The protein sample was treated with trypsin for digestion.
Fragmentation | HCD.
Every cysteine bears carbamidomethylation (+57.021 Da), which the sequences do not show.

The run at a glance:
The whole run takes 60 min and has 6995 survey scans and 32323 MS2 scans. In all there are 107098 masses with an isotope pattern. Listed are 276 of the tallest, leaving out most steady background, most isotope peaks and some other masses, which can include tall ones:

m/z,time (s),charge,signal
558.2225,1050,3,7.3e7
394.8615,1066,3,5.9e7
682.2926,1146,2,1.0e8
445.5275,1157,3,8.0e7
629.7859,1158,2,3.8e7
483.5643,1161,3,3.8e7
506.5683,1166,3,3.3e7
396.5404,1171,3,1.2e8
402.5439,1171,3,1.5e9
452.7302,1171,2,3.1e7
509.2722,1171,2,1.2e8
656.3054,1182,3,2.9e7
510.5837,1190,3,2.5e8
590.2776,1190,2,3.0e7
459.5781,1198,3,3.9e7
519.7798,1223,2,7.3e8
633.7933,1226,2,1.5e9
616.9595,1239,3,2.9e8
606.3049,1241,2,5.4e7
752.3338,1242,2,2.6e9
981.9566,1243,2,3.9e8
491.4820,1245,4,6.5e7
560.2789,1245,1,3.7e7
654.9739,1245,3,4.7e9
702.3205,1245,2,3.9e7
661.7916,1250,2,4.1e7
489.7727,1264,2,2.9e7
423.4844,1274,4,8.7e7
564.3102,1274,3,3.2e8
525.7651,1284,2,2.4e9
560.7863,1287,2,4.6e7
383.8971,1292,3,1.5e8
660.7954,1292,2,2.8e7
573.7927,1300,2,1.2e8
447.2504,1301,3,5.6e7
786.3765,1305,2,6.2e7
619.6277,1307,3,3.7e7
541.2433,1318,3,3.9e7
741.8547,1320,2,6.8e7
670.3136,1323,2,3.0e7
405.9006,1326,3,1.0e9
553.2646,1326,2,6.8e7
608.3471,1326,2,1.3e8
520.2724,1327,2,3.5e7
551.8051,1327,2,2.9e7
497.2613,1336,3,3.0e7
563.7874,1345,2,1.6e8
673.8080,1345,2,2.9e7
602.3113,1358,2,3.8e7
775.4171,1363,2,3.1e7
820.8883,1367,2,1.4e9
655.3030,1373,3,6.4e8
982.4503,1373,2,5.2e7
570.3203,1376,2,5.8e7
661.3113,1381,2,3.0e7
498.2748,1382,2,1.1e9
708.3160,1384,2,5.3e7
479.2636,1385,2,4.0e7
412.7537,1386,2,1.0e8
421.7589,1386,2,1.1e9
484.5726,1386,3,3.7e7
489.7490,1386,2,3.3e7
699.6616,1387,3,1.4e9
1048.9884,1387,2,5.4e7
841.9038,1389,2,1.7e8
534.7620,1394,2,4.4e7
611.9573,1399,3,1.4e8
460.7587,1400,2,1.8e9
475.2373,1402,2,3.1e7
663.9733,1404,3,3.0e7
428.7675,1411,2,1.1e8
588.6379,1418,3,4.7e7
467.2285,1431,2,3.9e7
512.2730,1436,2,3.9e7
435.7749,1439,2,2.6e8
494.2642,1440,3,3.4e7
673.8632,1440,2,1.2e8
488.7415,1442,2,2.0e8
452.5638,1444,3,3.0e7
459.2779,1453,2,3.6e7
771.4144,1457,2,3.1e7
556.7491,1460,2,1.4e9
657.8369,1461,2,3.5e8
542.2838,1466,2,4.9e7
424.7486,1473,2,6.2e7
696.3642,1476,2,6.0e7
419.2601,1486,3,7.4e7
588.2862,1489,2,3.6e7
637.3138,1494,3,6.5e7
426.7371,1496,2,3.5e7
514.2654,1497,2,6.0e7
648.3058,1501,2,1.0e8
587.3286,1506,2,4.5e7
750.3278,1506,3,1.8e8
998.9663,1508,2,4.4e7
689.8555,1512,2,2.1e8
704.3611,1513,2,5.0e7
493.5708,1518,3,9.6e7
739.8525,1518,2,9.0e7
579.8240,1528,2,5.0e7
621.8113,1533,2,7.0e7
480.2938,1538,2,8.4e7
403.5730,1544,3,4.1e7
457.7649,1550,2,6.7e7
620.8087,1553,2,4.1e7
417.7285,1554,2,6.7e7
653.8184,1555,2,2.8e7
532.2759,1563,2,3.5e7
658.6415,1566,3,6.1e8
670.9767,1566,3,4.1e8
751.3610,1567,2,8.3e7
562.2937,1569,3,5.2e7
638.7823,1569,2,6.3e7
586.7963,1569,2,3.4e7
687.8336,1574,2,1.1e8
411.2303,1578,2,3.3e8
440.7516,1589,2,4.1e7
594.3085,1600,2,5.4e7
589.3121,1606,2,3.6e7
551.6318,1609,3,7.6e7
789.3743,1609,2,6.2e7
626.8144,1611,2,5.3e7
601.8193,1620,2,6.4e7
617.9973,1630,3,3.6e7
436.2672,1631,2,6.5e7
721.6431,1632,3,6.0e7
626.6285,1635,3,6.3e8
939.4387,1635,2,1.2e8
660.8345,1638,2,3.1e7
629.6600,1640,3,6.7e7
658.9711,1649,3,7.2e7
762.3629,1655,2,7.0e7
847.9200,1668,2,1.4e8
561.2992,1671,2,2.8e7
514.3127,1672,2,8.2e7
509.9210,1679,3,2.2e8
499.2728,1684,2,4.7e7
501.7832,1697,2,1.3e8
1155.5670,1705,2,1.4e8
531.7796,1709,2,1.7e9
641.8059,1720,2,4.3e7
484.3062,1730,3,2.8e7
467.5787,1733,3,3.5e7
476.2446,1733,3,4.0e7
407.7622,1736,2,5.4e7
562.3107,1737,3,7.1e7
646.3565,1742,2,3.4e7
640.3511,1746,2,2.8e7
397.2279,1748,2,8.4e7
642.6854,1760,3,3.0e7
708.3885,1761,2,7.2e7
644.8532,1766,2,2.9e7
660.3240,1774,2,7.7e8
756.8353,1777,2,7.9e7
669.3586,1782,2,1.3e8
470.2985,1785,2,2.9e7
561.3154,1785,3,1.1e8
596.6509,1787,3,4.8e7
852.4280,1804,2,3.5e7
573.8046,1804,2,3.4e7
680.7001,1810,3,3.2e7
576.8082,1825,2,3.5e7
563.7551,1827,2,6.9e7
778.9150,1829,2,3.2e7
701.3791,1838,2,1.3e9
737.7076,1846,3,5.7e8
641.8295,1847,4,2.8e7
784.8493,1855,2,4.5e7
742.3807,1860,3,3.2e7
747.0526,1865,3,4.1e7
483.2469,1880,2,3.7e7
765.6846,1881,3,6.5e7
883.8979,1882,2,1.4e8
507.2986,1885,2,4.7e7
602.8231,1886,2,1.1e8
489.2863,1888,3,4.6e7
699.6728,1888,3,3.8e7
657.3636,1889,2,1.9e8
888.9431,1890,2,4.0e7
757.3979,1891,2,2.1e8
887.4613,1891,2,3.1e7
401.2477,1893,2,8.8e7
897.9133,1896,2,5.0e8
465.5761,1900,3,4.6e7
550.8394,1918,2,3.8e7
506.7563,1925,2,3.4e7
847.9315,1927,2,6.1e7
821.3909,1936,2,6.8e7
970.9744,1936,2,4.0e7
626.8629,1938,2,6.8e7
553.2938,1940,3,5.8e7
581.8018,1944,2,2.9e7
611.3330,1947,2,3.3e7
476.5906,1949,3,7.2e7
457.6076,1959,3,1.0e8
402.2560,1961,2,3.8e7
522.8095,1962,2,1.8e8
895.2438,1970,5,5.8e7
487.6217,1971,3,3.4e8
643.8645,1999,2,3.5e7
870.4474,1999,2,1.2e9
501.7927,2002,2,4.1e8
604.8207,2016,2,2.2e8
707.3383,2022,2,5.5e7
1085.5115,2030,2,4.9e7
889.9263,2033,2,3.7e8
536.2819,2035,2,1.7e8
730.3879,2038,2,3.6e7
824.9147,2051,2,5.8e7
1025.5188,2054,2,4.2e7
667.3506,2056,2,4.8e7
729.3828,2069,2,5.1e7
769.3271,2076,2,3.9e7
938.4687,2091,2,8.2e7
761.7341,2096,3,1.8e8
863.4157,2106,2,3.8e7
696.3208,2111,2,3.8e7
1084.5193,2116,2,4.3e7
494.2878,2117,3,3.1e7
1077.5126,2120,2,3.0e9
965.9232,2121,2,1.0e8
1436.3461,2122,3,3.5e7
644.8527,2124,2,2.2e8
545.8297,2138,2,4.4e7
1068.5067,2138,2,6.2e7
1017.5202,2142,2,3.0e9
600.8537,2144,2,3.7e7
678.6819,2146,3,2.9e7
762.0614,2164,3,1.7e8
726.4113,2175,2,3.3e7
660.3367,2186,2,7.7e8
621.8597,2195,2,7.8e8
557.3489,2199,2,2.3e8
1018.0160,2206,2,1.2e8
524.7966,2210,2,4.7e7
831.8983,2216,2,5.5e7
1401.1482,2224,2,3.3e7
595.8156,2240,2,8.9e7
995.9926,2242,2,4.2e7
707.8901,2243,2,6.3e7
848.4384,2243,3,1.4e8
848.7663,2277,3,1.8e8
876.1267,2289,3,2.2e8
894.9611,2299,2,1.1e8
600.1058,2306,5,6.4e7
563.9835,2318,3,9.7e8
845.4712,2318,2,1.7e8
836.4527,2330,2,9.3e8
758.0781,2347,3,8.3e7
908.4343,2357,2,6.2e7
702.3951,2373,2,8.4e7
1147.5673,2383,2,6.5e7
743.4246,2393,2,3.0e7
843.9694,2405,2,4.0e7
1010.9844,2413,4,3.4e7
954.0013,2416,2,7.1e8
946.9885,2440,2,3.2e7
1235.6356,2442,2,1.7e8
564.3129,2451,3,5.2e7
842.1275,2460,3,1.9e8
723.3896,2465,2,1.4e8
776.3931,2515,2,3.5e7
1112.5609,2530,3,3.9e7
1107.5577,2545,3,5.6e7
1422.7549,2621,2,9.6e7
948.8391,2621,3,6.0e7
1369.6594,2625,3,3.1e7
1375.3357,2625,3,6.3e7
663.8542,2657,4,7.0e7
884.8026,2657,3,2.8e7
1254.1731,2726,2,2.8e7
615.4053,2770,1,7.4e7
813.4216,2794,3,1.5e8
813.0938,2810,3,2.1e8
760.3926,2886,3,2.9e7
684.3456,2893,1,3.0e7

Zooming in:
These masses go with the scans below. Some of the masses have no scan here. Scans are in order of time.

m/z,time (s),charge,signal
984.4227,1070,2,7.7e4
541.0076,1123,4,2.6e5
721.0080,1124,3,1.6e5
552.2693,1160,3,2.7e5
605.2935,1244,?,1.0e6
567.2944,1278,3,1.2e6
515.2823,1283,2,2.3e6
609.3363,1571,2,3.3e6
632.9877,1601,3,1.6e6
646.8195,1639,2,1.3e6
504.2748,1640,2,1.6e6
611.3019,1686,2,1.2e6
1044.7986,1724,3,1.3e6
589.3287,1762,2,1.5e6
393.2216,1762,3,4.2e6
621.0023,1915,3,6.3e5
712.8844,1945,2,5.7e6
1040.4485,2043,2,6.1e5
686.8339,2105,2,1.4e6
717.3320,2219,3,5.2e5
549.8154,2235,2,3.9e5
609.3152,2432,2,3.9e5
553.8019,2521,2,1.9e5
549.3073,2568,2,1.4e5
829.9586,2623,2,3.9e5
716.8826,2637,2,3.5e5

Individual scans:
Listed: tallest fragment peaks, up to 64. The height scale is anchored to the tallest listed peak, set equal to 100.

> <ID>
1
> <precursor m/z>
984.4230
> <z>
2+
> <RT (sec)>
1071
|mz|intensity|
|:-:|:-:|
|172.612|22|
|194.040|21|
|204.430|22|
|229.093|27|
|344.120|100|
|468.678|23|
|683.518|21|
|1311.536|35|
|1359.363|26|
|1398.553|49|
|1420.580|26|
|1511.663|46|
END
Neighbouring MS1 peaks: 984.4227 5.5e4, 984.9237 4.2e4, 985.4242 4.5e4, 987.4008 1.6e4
Proposed peptide: NNDIISNNNNNDYNSDK
Match confidence: high
Labelled peaks: 344.120 [b3]; 1398.553 [y12]; 229.093 [b2]

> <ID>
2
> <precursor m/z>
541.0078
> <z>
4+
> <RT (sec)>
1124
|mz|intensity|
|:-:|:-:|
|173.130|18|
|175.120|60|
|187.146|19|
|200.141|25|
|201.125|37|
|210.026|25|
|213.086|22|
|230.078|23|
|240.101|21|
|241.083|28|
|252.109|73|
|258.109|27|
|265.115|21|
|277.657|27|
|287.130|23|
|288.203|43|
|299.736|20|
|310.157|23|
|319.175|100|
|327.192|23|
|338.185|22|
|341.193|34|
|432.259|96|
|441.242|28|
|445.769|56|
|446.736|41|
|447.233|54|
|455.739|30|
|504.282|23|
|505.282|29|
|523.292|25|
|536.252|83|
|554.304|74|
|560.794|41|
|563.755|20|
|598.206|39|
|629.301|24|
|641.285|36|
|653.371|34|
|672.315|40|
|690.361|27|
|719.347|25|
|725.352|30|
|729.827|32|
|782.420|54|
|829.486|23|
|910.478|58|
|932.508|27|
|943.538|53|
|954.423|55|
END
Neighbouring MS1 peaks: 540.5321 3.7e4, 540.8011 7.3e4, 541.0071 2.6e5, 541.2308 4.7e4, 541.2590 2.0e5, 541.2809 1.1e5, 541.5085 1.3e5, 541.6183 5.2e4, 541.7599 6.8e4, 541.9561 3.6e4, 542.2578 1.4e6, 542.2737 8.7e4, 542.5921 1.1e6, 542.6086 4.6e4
Proposed peptide: KNPTVYDSSSKDDYEISGR
Match confidence: high
Labelled peaks: 319.175 [y3]; 432.259 [y4]; 175.120 [y1]; 954.423 [y8]; 672.315 [y12++]; 729.827 [y13++]; 441.242 [b4]; 523.292 [b5-NH3]

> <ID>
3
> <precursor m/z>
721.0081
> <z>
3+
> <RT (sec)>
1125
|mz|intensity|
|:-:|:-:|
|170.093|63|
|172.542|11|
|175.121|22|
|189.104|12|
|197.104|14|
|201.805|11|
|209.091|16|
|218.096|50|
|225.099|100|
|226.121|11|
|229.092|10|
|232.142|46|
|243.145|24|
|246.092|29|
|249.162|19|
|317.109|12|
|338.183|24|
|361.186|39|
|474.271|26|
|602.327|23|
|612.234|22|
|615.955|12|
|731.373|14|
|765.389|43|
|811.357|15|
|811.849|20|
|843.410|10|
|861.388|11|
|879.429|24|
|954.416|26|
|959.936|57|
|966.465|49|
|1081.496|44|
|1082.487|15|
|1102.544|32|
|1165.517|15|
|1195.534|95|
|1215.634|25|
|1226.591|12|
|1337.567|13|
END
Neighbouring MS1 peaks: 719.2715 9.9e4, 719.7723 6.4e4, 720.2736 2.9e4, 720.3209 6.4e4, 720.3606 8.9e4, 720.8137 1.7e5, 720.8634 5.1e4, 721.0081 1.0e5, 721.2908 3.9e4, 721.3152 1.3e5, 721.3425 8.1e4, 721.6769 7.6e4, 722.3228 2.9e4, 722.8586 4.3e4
Proposed peptide: KNPTVYDSSSKDDYEISGR
Match confidence: high
Labelled peaks: 959.936 [y17++]; 232.142 [y2]; 954.416 [y8]; 243.145 [b2]; 175.121 [y1]; 811.357 [y14++]; 226.121 [b2-NH3]
Probably mixed in: NMNDSNYQIEGR (2+), giving 246.092 [b2]; 361.186 [y3]; 474.271 [y4]; 602.327 [y5]; 765.389 [y6]; 879.429 [y7]; 966.465 [y8]; 1081.496 [y9]; 1195.534 [y10]

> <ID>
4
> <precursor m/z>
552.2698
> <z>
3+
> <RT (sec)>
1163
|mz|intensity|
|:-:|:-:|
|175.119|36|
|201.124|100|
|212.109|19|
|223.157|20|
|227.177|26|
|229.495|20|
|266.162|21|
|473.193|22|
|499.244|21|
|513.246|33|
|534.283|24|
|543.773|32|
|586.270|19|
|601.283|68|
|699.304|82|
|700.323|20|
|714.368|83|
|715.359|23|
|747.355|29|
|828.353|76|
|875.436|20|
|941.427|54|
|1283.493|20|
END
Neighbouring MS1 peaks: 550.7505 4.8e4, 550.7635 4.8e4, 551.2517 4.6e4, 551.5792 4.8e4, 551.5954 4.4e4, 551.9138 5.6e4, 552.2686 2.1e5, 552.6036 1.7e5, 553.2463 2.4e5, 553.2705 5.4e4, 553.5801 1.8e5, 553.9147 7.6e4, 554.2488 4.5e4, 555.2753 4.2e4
Proposed peptide: KDDELIIEGEHNDK
Match confidence: high
Labelled peaks: 714.368 [b6]; 699.304 [y6]; 828.353 [y7]; 601.283 [b5]; 941.427 [y8]; 513.246 [y4]; 227.177 [internal LI]

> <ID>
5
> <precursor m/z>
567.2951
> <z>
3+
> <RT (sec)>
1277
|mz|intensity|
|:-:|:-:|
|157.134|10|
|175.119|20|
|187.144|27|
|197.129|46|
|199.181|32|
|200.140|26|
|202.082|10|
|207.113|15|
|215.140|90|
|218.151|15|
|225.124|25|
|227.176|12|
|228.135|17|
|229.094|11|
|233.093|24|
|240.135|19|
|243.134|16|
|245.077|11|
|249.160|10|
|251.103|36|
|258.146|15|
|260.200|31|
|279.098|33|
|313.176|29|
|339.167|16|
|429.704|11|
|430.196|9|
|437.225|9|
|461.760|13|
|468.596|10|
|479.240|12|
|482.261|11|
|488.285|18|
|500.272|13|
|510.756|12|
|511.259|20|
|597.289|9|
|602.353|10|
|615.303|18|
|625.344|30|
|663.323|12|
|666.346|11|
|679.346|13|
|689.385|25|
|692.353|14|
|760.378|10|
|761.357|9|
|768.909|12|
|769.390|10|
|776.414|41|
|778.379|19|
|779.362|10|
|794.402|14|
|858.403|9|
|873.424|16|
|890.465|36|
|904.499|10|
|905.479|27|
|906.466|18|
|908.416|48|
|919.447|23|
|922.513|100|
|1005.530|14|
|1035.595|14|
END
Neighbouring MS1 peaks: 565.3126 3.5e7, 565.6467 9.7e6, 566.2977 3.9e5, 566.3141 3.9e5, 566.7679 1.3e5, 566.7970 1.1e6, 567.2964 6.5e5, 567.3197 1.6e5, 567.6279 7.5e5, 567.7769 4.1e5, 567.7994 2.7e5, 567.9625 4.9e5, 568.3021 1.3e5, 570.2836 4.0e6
Proposed peptide: YDEEKLPSIHNNIK
Match confidence: very high
Labelled peaks: 922.513 [y8]; 251.103 [a2]; 279.098 [b2]; 260.200 [y2]; 625.344 [y5]; 313.176 [y5++]; 905.479 [y8-NH3]; 488.285 [y4]; 1035.595 [y9]; 461.760 [y8++]; 500.272 [internal EEKL]; 479.240 [internal IHNN]; 663.323 [internal PSIHNN]; 768.909 [y13++]; 429.704 [b7-NH3++]; 904.499 [y8-H2O]

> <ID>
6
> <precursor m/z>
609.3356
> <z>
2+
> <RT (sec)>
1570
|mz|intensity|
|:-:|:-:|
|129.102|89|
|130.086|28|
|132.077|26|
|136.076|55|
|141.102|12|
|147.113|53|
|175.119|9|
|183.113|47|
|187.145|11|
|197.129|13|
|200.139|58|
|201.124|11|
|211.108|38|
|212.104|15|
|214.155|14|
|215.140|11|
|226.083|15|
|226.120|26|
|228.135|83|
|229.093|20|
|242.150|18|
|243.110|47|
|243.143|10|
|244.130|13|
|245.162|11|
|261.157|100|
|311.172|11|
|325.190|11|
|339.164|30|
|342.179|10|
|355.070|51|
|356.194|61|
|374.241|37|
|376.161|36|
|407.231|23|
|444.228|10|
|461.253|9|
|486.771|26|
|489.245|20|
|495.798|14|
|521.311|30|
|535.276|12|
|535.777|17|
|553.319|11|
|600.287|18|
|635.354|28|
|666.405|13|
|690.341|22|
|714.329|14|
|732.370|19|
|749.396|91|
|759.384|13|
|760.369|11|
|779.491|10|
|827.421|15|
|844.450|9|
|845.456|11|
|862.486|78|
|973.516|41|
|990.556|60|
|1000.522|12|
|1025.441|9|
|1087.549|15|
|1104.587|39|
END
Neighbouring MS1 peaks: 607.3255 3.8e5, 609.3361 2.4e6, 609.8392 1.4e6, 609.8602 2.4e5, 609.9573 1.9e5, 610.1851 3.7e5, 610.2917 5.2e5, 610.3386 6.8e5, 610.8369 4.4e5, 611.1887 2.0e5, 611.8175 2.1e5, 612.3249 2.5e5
Proposed peptide: INQLNNFINK
Match confidence: very high
Labelled peaks: 261.157 [y2]; 749.396 [y6]; 129.102 [y1-H2O]; 228.135 [b2]; 862.486 [y7]; 356.194 [b3]; 200.139 [a2]; 147.113 [y1]; 243.110 [internal NQ]; 973.516 [y8-NH3]; 1104.587 [y9]; 211.108 [b2-NH3]; 374.241 [y3]; 376.161 [internal NNF]; 521.311 [y4]; 339.164 [b3-NH3]; 635.354 [y5]; 130.086 [y1-NH3]; 229.093 [internal NN]; 489.245 [internal LNNF]; 732.370 [y6-NH3]; 242.150 [internal QL]; 1087.549 [y9-NH3]; 214.155 [internal QL-CO]; 244.130 [y2-NH3]; 845.456 [y7-NH3]; 342.179 [internal LNN]

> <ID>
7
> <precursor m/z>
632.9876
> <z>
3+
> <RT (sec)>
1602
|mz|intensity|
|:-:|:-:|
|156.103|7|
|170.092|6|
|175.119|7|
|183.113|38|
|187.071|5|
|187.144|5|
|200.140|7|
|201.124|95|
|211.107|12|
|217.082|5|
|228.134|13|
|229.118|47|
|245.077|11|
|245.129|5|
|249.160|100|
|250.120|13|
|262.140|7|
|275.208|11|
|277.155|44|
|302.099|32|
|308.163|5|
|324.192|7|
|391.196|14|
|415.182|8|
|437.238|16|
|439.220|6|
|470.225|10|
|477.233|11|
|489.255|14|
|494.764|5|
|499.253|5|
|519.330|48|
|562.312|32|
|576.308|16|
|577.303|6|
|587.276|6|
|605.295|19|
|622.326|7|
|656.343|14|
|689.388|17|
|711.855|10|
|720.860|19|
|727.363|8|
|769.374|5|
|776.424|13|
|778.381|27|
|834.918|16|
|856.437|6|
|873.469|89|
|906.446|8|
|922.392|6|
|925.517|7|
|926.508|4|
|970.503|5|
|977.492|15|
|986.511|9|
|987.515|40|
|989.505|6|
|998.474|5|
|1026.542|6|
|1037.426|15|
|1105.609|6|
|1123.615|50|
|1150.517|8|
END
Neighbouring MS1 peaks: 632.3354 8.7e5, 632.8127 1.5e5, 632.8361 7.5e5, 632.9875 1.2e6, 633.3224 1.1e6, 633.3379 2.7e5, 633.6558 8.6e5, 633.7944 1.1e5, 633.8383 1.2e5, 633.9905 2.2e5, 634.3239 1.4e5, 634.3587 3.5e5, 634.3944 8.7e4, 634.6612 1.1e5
Proposed peptide: EVLDEGMPTYKDPFKK
Match confidence: very high
Labelled peaks: 201.124 [a2]; 1123.615 [y9]; 519.330 [y4]; 229.118 [b2]; 562.312 [y9++]; 302.099 [internal DEG]; 778.381 [y13++]; 605.295 [internal PTYKD]; 720.860 [y12++]; 834.918 [y14++]; 656.343 [y11++]; 211.107 [b2-H2O]; 275.208 [y2]; 711.855 [y12-H2O++]; 415.182 [internal LDEG]; 925.517 [y7]; 324.192 [b3-H2O]; 439.220 [b4-H2O]; 1105.609 [y9-H2O]; 769.374 [y13-H2O++]
Probably mixed in: YLNPSLSNLDK (2+), giving 262.140 [y2]; 277.155 [b2]; 391.196 [b3]; 689.388 [y6]; 873.469 [y8]; 987.515 [y9]

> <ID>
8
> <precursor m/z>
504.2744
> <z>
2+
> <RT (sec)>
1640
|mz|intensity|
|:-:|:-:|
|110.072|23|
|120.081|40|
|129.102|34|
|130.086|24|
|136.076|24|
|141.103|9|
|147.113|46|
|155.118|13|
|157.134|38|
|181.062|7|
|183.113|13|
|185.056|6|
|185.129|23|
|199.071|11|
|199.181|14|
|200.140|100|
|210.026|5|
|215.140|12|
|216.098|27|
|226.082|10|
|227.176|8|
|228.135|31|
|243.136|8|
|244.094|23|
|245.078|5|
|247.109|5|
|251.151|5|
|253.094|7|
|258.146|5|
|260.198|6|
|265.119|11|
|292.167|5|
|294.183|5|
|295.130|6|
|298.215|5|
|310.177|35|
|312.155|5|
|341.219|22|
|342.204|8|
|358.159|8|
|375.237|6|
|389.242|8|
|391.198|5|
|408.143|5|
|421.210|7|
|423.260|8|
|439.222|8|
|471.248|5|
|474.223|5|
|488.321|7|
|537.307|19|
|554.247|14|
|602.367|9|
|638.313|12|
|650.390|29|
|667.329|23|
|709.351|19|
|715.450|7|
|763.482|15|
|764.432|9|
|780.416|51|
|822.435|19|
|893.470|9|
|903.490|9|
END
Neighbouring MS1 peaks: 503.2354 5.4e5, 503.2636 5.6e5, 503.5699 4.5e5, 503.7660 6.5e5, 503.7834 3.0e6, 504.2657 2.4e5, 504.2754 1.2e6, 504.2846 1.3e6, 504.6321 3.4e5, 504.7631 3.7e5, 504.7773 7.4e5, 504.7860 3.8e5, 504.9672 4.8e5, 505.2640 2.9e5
Proposed peptide: NILLDEYK
Match confidence: very high
Labelled peaks: 200.140 [a2]; 780.416 [y6]; 147.113 [y1]; 310.177 [y2]; 129.102 [y1-H2O]; 228.135 [b2]; 130.086 [y1-NH3]; 136.076 [Imm-Y]; 667.329 [y5]; 341.219 [b3]; 554.247 [y4]; 358.159 [internal LDE]; 342.204 [internal LLD]; 439.222 [y3]; 421.210 [y3-H2O]; 471.248 [internal LLDE]; 408.143 [internal DEY]; 292.167 [y2-H2O]

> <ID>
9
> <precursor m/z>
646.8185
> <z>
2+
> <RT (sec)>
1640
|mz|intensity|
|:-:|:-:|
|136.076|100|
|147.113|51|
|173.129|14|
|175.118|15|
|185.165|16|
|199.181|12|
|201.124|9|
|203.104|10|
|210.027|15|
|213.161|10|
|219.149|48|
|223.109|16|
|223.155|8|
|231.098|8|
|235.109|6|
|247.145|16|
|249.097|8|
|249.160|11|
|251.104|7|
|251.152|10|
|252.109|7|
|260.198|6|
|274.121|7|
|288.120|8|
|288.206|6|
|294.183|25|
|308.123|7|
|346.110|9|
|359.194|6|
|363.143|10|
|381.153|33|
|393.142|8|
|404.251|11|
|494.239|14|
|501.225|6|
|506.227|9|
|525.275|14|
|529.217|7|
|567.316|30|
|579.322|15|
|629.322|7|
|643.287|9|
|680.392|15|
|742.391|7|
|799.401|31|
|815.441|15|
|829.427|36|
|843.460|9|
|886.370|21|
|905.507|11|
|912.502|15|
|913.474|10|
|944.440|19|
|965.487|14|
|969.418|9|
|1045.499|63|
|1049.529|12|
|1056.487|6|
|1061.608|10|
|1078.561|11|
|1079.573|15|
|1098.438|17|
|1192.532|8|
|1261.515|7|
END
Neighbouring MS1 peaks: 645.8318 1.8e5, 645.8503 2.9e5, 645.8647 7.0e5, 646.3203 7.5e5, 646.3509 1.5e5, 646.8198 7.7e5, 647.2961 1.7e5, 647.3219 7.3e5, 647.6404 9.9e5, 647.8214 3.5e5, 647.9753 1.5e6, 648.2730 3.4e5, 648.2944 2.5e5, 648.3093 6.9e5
Proposed peptide: DQHIYNDIFK
Match confidence: very high
Labelled peaks: 136.076 [Imm-Y]; 147.113 [y1]; 381.153 [b3]; 799.401 [y6]; 294.183 [y2]; 886.370 [b7]; 525.275 [y8++]; 494.239 [b4]; 363.143 [b3-H2O]; 506.227 [internal IYND]; 393.142 [internal YND]
Probably mixed in: YNNHPIDDEYIYGSLK (3+), giving 260.198 [y2]; 404.251 [y4]; 529.217 [b4]; 567.316 [y5]; 843.460 [y7]; 1261.515 [b10]

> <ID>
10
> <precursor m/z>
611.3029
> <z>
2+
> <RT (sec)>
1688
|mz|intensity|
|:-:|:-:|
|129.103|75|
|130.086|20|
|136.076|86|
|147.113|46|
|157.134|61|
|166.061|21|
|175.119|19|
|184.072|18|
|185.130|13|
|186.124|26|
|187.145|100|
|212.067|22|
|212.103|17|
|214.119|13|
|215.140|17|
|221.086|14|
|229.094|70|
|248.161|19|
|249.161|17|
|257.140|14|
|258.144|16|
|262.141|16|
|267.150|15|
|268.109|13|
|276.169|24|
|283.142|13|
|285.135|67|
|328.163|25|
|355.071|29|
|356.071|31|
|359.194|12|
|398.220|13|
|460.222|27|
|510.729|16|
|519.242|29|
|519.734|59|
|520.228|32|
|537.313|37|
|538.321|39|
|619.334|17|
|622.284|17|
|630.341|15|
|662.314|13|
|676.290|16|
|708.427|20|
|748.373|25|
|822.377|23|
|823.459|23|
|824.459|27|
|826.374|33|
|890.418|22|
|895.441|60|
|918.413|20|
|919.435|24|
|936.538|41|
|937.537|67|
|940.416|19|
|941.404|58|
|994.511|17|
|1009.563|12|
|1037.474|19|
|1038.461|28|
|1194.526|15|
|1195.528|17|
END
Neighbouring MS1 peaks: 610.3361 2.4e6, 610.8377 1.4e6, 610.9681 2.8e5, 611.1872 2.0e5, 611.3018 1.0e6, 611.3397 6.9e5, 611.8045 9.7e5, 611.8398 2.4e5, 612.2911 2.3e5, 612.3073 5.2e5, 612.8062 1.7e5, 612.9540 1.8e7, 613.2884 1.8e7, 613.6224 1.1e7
Proposed peptide: AIPNGFSSWDK
Match confidence: very high
Labelled peaks: 129.103 [y1-H2O]; 157.134 [a2]; 147.113 [y1]; 826.374 [y7]; 519.242 [y9++]; 130.086 [y1-NH3]; 940.416 [y8]; 1037.474 [y9]; 622.284 [y5]; 262.141 [y2]; 510.729 [y9-NH3++]; 185.130 [b2]

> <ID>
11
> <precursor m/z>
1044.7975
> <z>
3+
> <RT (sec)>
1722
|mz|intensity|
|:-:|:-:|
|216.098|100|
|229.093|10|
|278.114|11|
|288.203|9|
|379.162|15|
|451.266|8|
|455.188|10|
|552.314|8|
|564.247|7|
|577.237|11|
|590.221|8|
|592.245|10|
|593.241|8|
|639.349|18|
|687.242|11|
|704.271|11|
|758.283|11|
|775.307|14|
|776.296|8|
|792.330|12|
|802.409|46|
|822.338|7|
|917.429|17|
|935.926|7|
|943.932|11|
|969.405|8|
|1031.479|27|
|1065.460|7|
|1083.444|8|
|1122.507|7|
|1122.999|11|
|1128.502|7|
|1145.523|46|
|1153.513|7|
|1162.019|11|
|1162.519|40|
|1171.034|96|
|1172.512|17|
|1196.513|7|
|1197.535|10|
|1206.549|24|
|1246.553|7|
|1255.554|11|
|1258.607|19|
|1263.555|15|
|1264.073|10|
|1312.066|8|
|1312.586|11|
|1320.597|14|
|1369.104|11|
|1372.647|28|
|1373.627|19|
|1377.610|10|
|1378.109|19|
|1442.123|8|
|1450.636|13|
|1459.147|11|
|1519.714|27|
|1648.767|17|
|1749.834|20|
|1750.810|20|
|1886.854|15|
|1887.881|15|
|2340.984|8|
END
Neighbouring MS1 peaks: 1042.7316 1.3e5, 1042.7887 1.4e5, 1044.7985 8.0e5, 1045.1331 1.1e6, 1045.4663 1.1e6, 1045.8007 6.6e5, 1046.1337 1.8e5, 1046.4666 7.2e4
Proposed peptide: SQYNNNAPNNEHTEFNLNNDYSTYIR
Match confidence: very high
Labelled peaks: 216.098 [b2]; 1171.034 [y19++]; 802.409 [y6]; 1145.523 [y9]; 1162.519 [y19-NH3++]; 1372.647 [y11]; 1519.714 [y12]; 1031.479 [y8]; 1206.549 [y20++]; 1749.834 [y14]; 1378.109 [y23++ isotope]; 1258.607 [y10]; 639.349 [y5]; 917.429 [y7]; 1648.767 [y13]; 1886.854 [y15]; 1263.555 [y21++]; 379.162 [b3]; 1320.597 [y22++]; 775.307 [b7-NH3]; 1450.636 [y24-NH3++]; 792.330 [b7]; 1162.019 [y19-H2O++]; 1122.999 [y18++ isotope]; 1369.104 [y23-NH3++]; 704.271 [b6-NH3]; 278.114 [internal YN]; 943.932 [y15++]; 1459.147 [y24++]; 1197.535 [y20-H2O++]; 592.245 [internal PNNEH]; 229.093 [internal NN]; 1377.610 [y23++]; 455.188 [internal PNNE]; 288.203 [y2]; 590.221 [b5-NH3]; 1312.066 [y22-NH3++]; 451.266 [y3]; 552.314 [y4]; 1128.502 [y9-NH3]; 1122.507 [y18++]

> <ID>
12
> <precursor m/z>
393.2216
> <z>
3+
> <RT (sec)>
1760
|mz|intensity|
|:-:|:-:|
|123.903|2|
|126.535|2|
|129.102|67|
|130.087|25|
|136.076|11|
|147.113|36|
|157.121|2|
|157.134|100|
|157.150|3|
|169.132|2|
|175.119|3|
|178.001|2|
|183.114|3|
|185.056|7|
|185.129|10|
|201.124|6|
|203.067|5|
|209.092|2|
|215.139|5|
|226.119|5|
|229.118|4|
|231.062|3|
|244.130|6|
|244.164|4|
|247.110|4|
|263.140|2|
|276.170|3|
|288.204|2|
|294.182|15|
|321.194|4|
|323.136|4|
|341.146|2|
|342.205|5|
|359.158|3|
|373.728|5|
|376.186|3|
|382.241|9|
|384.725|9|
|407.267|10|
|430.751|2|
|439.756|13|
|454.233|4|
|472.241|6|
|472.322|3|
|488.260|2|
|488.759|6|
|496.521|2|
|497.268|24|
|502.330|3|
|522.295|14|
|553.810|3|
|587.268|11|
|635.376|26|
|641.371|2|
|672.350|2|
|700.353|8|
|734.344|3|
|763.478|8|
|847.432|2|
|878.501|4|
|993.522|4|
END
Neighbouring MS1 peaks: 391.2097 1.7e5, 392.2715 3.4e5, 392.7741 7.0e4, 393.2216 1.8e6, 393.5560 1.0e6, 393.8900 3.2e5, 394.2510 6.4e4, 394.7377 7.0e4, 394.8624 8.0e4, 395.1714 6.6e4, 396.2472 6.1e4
Proposed peptide: AIDDKIDLFK
Match confidence: very high
Labelled peaks: 157.134 [a2]; 129.102 [y1-H2O]; 147.113 [y1]; 635.376 [y5]; 130.087 [y1-NH3]; 497.268 [y8++]; 294.182 [y2]; 522.295 [y4]; 439.756 [y7++]; 185.129 [b2]; 407.267 [y3]; 382.241 [y6++]; 763.478 [y6]; 472.241 [internal IDDK]; 244.130 [internal DK]; 201.124 [internal ID-CO]; 488.759 [y8-NH3++]; 203.067 [internal DD-CO]; 342.205 [internal IDL]; 373.728 [y6-NH3++]; 229.118 [internal ID]; 993.522 [y8]; 878.501 [y7]; 231.062 [internal DD]; 553.810 [y9++]; 276.170 [y2-H2O]; 359.158 [internal DDK]; 376.186 [internal DLF]; 263.140 [b5-H2O++]; 430.751 [y7-H2O++]; 488.260 [y8-H2O++]

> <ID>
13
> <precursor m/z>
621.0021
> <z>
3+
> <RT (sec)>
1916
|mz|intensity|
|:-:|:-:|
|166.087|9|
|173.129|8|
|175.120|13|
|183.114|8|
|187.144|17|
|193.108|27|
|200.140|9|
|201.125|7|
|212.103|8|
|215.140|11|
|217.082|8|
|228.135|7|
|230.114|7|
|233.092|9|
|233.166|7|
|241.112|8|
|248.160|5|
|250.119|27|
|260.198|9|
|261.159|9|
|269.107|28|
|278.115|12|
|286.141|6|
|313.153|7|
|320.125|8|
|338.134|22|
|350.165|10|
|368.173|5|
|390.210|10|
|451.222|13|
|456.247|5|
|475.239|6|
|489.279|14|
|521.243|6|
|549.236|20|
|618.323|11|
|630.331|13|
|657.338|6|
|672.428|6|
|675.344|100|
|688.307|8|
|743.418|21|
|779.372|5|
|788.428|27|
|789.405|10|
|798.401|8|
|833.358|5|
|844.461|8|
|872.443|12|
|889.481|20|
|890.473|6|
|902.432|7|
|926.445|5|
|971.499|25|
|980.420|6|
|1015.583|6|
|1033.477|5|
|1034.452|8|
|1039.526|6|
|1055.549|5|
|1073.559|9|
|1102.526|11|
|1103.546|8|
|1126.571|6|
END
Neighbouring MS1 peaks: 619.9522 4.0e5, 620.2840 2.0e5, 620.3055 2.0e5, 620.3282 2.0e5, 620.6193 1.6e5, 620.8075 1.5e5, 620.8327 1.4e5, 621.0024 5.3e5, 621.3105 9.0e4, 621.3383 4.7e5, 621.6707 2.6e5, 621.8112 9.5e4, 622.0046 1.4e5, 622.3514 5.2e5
Proposed peptide: KIEQMITQTLGEVSQR
Match confidence: very high
Labelled peaks: 675.344 [y6]; 788.428 [y7]; 743.418 [b6]; 889.481 [y8]; 489.279 [y4]; 175.120 [y1]; 630.331 [b5]; 872.443 [y8-NH3]; 618.323 [y5]; 390.210 [y3]; 1073.559 [b9]; 844.461 [b7]; 657.338 [y6-H2O]; 286.141 [internal GEV]; 1055.549 [b9-H2O]

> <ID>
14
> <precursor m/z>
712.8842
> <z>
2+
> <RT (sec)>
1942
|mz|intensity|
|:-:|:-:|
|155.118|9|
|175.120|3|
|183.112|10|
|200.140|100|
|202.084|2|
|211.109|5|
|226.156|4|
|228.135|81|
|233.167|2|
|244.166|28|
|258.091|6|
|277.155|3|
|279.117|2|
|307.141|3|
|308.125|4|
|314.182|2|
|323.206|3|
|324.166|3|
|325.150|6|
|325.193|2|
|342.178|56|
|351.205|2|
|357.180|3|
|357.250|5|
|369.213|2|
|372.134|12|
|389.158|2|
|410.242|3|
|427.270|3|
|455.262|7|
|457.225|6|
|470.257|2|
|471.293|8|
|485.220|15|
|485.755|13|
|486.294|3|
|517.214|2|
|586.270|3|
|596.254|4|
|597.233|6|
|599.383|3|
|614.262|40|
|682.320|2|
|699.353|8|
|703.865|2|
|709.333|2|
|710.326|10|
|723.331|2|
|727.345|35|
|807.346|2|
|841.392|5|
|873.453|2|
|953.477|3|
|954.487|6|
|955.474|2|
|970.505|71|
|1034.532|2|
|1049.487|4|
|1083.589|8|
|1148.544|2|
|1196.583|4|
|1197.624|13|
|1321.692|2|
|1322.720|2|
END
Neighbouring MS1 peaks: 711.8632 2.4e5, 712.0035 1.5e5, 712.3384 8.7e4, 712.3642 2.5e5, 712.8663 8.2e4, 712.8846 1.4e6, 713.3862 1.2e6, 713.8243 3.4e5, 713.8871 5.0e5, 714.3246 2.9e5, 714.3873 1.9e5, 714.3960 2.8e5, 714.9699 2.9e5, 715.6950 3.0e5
Proposed peptide: NINIPCNIEIPK
Match confidence: very high
Labelled peaks: 200.140 [a2]; 228.135 [b2]; 970.505 [y8]; 342.178 [b3]; 614.262 [internal PCNIE]; 727.345 [internal PCNIEI]; 244.166 [y2]; 485.220 [internal NIPC]; 1197.624 [y10]; 485.755 [y8++]; 372.134 [internal PCN]; 1083.589 [y9]; 455.262 [b4]; 325.150 [b3-NH3]; 258.091 [internal PC]; 211.109 [b2-NH3]; 357.250 [y3]; 226.156 [y2-H2O]; 427.270 [a4]; 953.477 [y8-NH3]; 357.180 [internal NIE]; 324.166 [b3-H2O]; 486.294 [y4]; 599.383 [y5]; 873.453 [y7]; 314.182 [a3]

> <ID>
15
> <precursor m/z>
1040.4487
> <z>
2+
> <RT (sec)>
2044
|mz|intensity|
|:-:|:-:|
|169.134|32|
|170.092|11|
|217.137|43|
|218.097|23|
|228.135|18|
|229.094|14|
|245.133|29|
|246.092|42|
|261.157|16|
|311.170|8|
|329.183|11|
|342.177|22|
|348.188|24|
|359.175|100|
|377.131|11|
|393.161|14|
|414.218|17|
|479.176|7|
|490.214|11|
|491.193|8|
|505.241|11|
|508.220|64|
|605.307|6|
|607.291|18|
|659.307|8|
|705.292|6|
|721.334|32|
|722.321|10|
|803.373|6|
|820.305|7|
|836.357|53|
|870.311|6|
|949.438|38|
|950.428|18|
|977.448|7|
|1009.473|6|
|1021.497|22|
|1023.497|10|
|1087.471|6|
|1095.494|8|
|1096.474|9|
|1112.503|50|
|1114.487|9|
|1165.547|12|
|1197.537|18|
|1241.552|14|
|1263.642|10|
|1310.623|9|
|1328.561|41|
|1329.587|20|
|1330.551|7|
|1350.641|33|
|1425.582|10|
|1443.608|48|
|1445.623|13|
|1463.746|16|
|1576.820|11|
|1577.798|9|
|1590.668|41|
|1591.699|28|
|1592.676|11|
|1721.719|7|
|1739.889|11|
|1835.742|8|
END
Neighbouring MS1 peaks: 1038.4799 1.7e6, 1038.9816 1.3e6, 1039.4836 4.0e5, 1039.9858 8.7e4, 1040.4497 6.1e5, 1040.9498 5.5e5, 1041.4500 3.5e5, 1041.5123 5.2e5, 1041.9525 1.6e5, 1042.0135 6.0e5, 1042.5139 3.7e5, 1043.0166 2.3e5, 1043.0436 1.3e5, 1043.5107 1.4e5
Proposed peptide: LMNMFDSEYIDNVCSNK
Match confidence: very high
Labelled peaks: 359.175 [b3]; 508.220 [y4]; 836.357 [y7]; 1112.503 [y9]; 1443.608 [y12]; 217.137 [a2]; 246.092 [internal MN]; 1590.668 [y13]; 1328.561 [y11]; 949.438 [y8]; 721.334 [y6]; 245.133 [b2]; 348.188 [y3]; 218.097 [internal MN-CO]; 607.291 [y5]; 261.157 [y2]; 1241.552 [y10]; 393.161 [internal NMF]; 377.131 [internal MNM]; 490.214 [b4]; 1425.582 [y12-H2O]; 1095.494 [y9-NH3]; 491.193 [y4-NH3]; 1835.742 [y15]; 1721.719 [y14]; 479.176 [internal FDSE]

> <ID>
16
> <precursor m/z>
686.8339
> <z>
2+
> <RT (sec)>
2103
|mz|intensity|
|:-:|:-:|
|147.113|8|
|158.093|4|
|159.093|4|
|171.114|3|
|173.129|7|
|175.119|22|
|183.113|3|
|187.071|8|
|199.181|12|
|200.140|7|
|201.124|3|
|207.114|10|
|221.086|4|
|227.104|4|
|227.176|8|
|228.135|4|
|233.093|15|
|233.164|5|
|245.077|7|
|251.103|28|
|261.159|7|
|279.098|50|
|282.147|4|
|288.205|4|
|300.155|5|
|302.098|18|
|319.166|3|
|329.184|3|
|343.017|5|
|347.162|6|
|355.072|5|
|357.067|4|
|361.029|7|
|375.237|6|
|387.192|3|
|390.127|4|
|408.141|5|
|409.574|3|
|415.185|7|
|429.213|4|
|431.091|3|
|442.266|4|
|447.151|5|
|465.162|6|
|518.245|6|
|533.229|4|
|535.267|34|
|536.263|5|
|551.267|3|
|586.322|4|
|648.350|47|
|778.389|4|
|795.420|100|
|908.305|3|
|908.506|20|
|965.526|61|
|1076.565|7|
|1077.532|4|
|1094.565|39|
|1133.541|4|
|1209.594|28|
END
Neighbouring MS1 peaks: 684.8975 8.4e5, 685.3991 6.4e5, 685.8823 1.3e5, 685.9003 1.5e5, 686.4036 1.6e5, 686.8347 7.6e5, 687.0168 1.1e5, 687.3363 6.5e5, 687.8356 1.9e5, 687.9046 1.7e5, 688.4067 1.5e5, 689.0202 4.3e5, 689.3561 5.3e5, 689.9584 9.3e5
Proposed peptide: YDEGLFLCSLR
Match confidence: very high
Labelled peaks: 795.420 [y6]; 965.526 [y8]; 279.098 [b2]; 648.350 [y5]; 1094.565 [y9]; 535.267 [y4]; 251.103 [a2]; 1209.594 [y10]; 175.119 [y1]; 908.506 [y7]; 302.098 [internal DEG]; 187.071 [internal EG]; 173.129 [internal SL-CO]; 261.159 [internal LF]; 245.077 [internal DE]; 1076.565 [y9-H2O]; 415.185 [internal DEGL]; 375.237 [y3]; 518.245 [y4-NH3]; 465.162 [b4]; 447.151 [b4-H2O]; 233.164 [internal LF-CO]; 300.155 [internal EGL]; 408.141 [b3]; 288.205 [y2]; 158.093 [y1-NH3]; 282.147 [internal EGL-H2O]; 1077.532 [y9-NH3]; 390.127 [b3-H2O]; 778.389 [y6-NH3]; 201.124 [internal SL]; 183.113 [internal SL-H2O]; 171.114 [internal GL]

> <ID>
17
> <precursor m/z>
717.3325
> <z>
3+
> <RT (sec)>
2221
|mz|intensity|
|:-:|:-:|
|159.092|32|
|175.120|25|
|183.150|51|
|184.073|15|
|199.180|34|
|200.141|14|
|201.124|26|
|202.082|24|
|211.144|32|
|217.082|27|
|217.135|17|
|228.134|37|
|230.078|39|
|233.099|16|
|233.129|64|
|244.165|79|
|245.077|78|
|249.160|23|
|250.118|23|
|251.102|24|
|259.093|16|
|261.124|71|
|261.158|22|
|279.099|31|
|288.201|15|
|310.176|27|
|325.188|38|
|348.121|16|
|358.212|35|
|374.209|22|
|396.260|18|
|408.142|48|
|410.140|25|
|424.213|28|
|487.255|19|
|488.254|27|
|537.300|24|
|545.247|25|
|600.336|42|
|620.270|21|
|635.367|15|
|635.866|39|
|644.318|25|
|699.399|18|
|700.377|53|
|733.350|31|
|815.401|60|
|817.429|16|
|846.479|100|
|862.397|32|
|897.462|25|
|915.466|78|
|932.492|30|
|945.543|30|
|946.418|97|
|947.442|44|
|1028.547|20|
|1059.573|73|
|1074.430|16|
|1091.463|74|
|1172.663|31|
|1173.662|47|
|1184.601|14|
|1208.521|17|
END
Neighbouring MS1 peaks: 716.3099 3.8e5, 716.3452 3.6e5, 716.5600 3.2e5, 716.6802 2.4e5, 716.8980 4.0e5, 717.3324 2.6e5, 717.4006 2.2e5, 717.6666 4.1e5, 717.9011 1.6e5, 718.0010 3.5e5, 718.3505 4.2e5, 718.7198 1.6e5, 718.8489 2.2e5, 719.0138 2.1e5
Proposed peptide: NDDKFLENDIMDYINYK
Match confidence: very high
Labelled peaks: 946.418 [y7]; 1091.463 [b9]; 815.401 [y6]; 700.377 [y5]; 230.078 [b2]; 862.397 [b7]; 733.350 [b6]; 424.213 [y3]; 310.176 [y2]; 410.140 [internal MDY]; 537.300 [y4]; 202.082 [a2]; 620.270 [b5]; 1074.430 [b9-NH3]
Probably mixed in: YPLNVFVLENPK (2+), giving 244.165 [y2]; 261.124 [b2]; 358.212 [y3]; 374.209 [b3]; 487.255 [y4]; 488.254 [b4]; 600.336 [y5]; 699.399 [y6]; 945.543 [y8]; 1172.663 [y10]

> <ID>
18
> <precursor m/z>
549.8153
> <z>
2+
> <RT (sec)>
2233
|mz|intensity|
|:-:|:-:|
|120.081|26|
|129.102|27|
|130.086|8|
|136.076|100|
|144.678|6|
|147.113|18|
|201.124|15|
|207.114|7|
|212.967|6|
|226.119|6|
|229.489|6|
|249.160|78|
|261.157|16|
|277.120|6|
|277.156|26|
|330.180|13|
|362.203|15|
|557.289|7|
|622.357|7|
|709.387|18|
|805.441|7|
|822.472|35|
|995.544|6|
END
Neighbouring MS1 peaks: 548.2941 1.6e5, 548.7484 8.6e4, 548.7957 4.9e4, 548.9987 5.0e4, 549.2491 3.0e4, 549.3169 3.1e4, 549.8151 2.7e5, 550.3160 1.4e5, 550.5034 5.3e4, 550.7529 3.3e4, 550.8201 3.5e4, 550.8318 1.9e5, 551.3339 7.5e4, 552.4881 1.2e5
Proposed peptide: YLLSFLTNK
Match confidence: very high
Labelled peaks: 136.076 [Imm-Y]; 249.160 [a2]; 822.472 [y7]; 129.102 [y1-H2O]; 120.081 [Imm-F]; 277.156 [b2]; 709.387 [y6]; 147.113 [y1]; 261.157 [y2]; 362.203 [y3]; 201.124 [internal LS]; 130.086 [y1-NH3]; 622.357 [y5]; 805.441 [y7-NH3]

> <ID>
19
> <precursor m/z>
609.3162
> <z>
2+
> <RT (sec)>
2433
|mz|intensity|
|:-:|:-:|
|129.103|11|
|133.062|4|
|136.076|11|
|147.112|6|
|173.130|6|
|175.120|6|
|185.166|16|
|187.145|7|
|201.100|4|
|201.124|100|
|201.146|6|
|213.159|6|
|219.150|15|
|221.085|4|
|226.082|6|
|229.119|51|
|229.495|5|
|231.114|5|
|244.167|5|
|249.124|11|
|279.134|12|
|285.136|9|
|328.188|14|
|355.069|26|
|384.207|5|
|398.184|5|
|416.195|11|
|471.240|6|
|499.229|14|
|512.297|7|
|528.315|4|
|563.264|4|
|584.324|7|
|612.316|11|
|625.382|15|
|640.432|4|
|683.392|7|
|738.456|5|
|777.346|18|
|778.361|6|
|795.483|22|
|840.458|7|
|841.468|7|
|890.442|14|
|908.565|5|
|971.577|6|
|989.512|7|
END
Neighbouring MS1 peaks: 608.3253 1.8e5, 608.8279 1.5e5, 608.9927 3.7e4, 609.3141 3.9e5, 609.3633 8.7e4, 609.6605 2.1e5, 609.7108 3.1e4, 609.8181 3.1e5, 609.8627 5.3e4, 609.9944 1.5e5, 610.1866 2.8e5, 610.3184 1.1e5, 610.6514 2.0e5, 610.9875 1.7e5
Proposed peptide: DIVLDVFHPY
Match confidence: very high
Labelled peaks: 201.124 [a2]; 229.119 [b2]; 185.166 [internal IV-CO]; 328.188 [b3]; 890.442 [y7]; 499.229 [internal DVFH]; 279.134 [y2]; 416.195 [y3]; 136.076 [Imm-Y]; 285.136 [internal FH]; 989.512 [y8]; 213.159 [internal IV]; 384.207 [internal VFH]; 398.184 [y3-H2O]; 563.264 [y4]

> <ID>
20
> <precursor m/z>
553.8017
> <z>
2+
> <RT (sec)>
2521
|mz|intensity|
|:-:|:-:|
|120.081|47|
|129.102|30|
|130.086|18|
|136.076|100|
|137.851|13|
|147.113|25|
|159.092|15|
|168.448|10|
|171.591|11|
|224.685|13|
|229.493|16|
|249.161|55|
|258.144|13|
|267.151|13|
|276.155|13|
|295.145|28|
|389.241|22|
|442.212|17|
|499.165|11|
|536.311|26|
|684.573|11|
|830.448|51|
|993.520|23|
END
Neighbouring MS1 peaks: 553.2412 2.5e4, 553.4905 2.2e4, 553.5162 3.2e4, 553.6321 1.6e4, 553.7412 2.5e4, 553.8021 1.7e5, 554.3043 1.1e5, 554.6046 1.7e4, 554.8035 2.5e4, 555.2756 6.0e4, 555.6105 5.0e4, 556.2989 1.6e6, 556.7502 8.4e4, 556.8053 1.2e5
Proposed peptide: IYFFFLEK
Match confidence: very high
Labelled peaks: 136.076 [Imm-Y]; 249.161 [a2]; 830.448 [y6]; 120.081 [Imm-F]; 129.102 [y1-H2O]; 295.145 [internal FF]; 536.311 [y4]; 147.113 [y1]; 993.520 [y7]; 389.241 [y3]; 130.086 [y1-NH3]; 442.212 [internal FFF]; 267.151 [internal FF-CO]; 258.144 [y2-H2O]; 276.155 [y2]

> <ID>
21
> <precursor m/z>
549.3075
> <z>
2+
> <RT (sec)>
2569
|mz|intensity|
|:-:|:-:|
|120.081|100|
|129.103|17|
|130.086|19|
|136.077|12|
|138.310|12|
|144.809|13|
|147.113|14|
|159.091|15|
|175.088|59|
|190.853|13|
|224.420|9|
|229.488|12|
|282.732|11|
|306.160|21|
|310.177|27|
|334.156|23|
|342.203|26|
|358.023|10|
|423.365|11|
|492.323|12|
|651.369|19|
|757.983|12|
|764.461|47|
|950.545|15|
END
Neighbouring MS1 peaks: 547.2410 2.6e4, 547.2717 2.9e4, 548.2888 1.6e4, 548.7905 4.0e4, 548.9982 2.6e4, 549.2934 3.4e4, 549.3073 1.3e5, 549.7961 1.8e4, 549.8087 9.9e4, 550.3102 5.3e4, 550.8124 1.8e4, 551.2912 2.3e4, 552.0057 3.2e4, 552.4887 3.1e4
Proposed peptide: FWLLDIYK
Match confidence: very high
Labelled peaks: 120.081 [Imm-F]; 764.461 [y6]; 310.177 [y2]; 342.203 [internal LLD]; 334.156 [b2]; 306.160 [a2]; 130.086 [y1-NH3]; 651.369 [y5]; 129.103 [y1-H2O]; 950.545 [y7]; 159.091 [Imm-W]; 147.113 [y1]; 136.077 [Imm-Y]

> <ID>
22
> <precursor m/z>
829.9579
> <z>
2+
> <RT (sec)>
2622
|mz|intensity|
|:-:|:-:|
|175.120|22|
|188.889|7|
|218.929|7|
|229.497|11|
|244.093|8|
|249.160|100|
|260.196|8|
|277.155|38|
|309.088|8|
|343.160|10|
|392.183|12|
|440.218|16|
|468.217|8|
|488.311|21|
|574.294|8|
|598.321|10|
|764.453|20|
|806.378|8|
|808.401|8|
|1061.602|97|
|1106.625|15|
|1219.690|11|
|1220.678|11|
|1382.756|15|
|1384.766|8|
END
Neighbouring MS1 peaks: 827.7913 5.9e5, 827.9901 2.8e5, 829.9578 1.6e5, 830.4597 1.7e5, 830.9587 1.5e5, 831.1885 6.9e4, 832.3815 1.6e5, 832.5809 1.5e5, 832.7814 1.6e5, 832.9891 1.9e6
Proposed peptide: YIYLDNIYIDIIK
Match confidence: very high
Labelled peaks: 249.160 [a2]; 277.155 [b2]; 488.311 [y4]; 764.453 [y6]; 440.218 [b3]; 1382.756 [y11]; 1106.625 [y9]; 392.183 [internal YLD]; 1219.690 [y10]; 343.160 [internal LDN]; 260.196 [y2]

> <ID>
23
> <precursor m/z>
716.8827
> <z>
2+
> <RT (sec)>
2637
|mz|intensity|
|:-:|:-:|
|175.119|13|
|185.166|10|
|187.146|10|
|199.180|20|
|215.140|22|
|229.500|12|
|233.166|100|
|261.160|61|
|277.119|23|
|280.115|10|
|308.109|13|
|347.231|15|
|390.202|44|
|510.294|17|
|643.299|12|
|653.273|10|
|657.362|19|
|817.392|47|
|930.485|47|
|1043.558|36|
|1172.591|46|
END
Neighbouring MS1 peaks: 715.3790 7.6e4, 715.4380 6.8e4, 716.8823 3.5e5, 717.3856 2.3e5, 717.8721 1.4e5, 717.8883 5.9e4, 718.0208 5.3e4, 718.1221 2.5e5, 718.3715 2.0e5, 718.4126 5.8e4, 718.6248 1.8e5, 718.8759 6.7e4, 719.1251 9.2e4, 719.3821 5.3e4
Proposed peptide: LFELICFYSLK
Match confidence: very high
Labelled peaks: 233.166 [a2]; 261.160 [b2]; 817.392 [y6]; 930.485 [y7]; 1172.591 [y9]; 390.202 [b3]; 1043.558 [y8]; 277.119 [internal FE]; 657.362 [y5]; 510.294 [y4]; 347.231 [y3]; 308.109 [internal CF]

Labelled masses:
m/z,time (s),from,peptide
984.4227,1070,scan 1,NNDIISNNNNNDYNSDK
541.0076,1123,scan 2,KNPTVYDSSSKDDYEISGR
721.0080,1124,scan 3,KNPTVYDSSSKDDYEISGR
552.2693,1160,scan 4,KDDELIIEGEHNDK
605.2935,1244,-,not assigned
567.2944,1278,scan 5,YDEEKLPSIHNNIK
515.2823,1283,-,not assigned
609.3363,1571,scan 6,INQLNNFINK
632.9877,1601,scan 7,EVLDEGMPTYKDPFKK
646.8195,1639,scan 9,DQHIYNDIFK
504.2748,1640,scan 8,NILLDEYK
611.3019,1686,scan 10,AIPNGFSSWDK
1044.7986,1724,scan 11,SQYNNNAPNNEHTEFNLNNDYSTYIR
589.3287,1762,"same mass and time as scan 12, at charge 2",AIDDKIDLFK
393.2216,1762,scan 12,AIDDKIDLFK
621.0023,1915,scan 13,KIEQMITQTLGEVSQR
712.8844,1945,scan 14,NINIPCNIEIPK
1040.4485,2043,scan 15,LMNMFDSEYIDNVCSNK
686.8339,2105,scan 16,YDEGLFLCSLR
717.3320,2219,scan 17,NDDKFLENDIMDYINYK
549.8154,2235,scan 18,YLLSFLTNK
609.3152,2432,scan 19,DIVLDVFHPY
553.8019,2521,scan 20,IYFFFLEK
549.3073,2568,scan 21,FWLLDIYK
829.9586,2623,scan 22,YIYLDNIYIDIIK
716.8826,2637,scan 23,LFELICFYSLK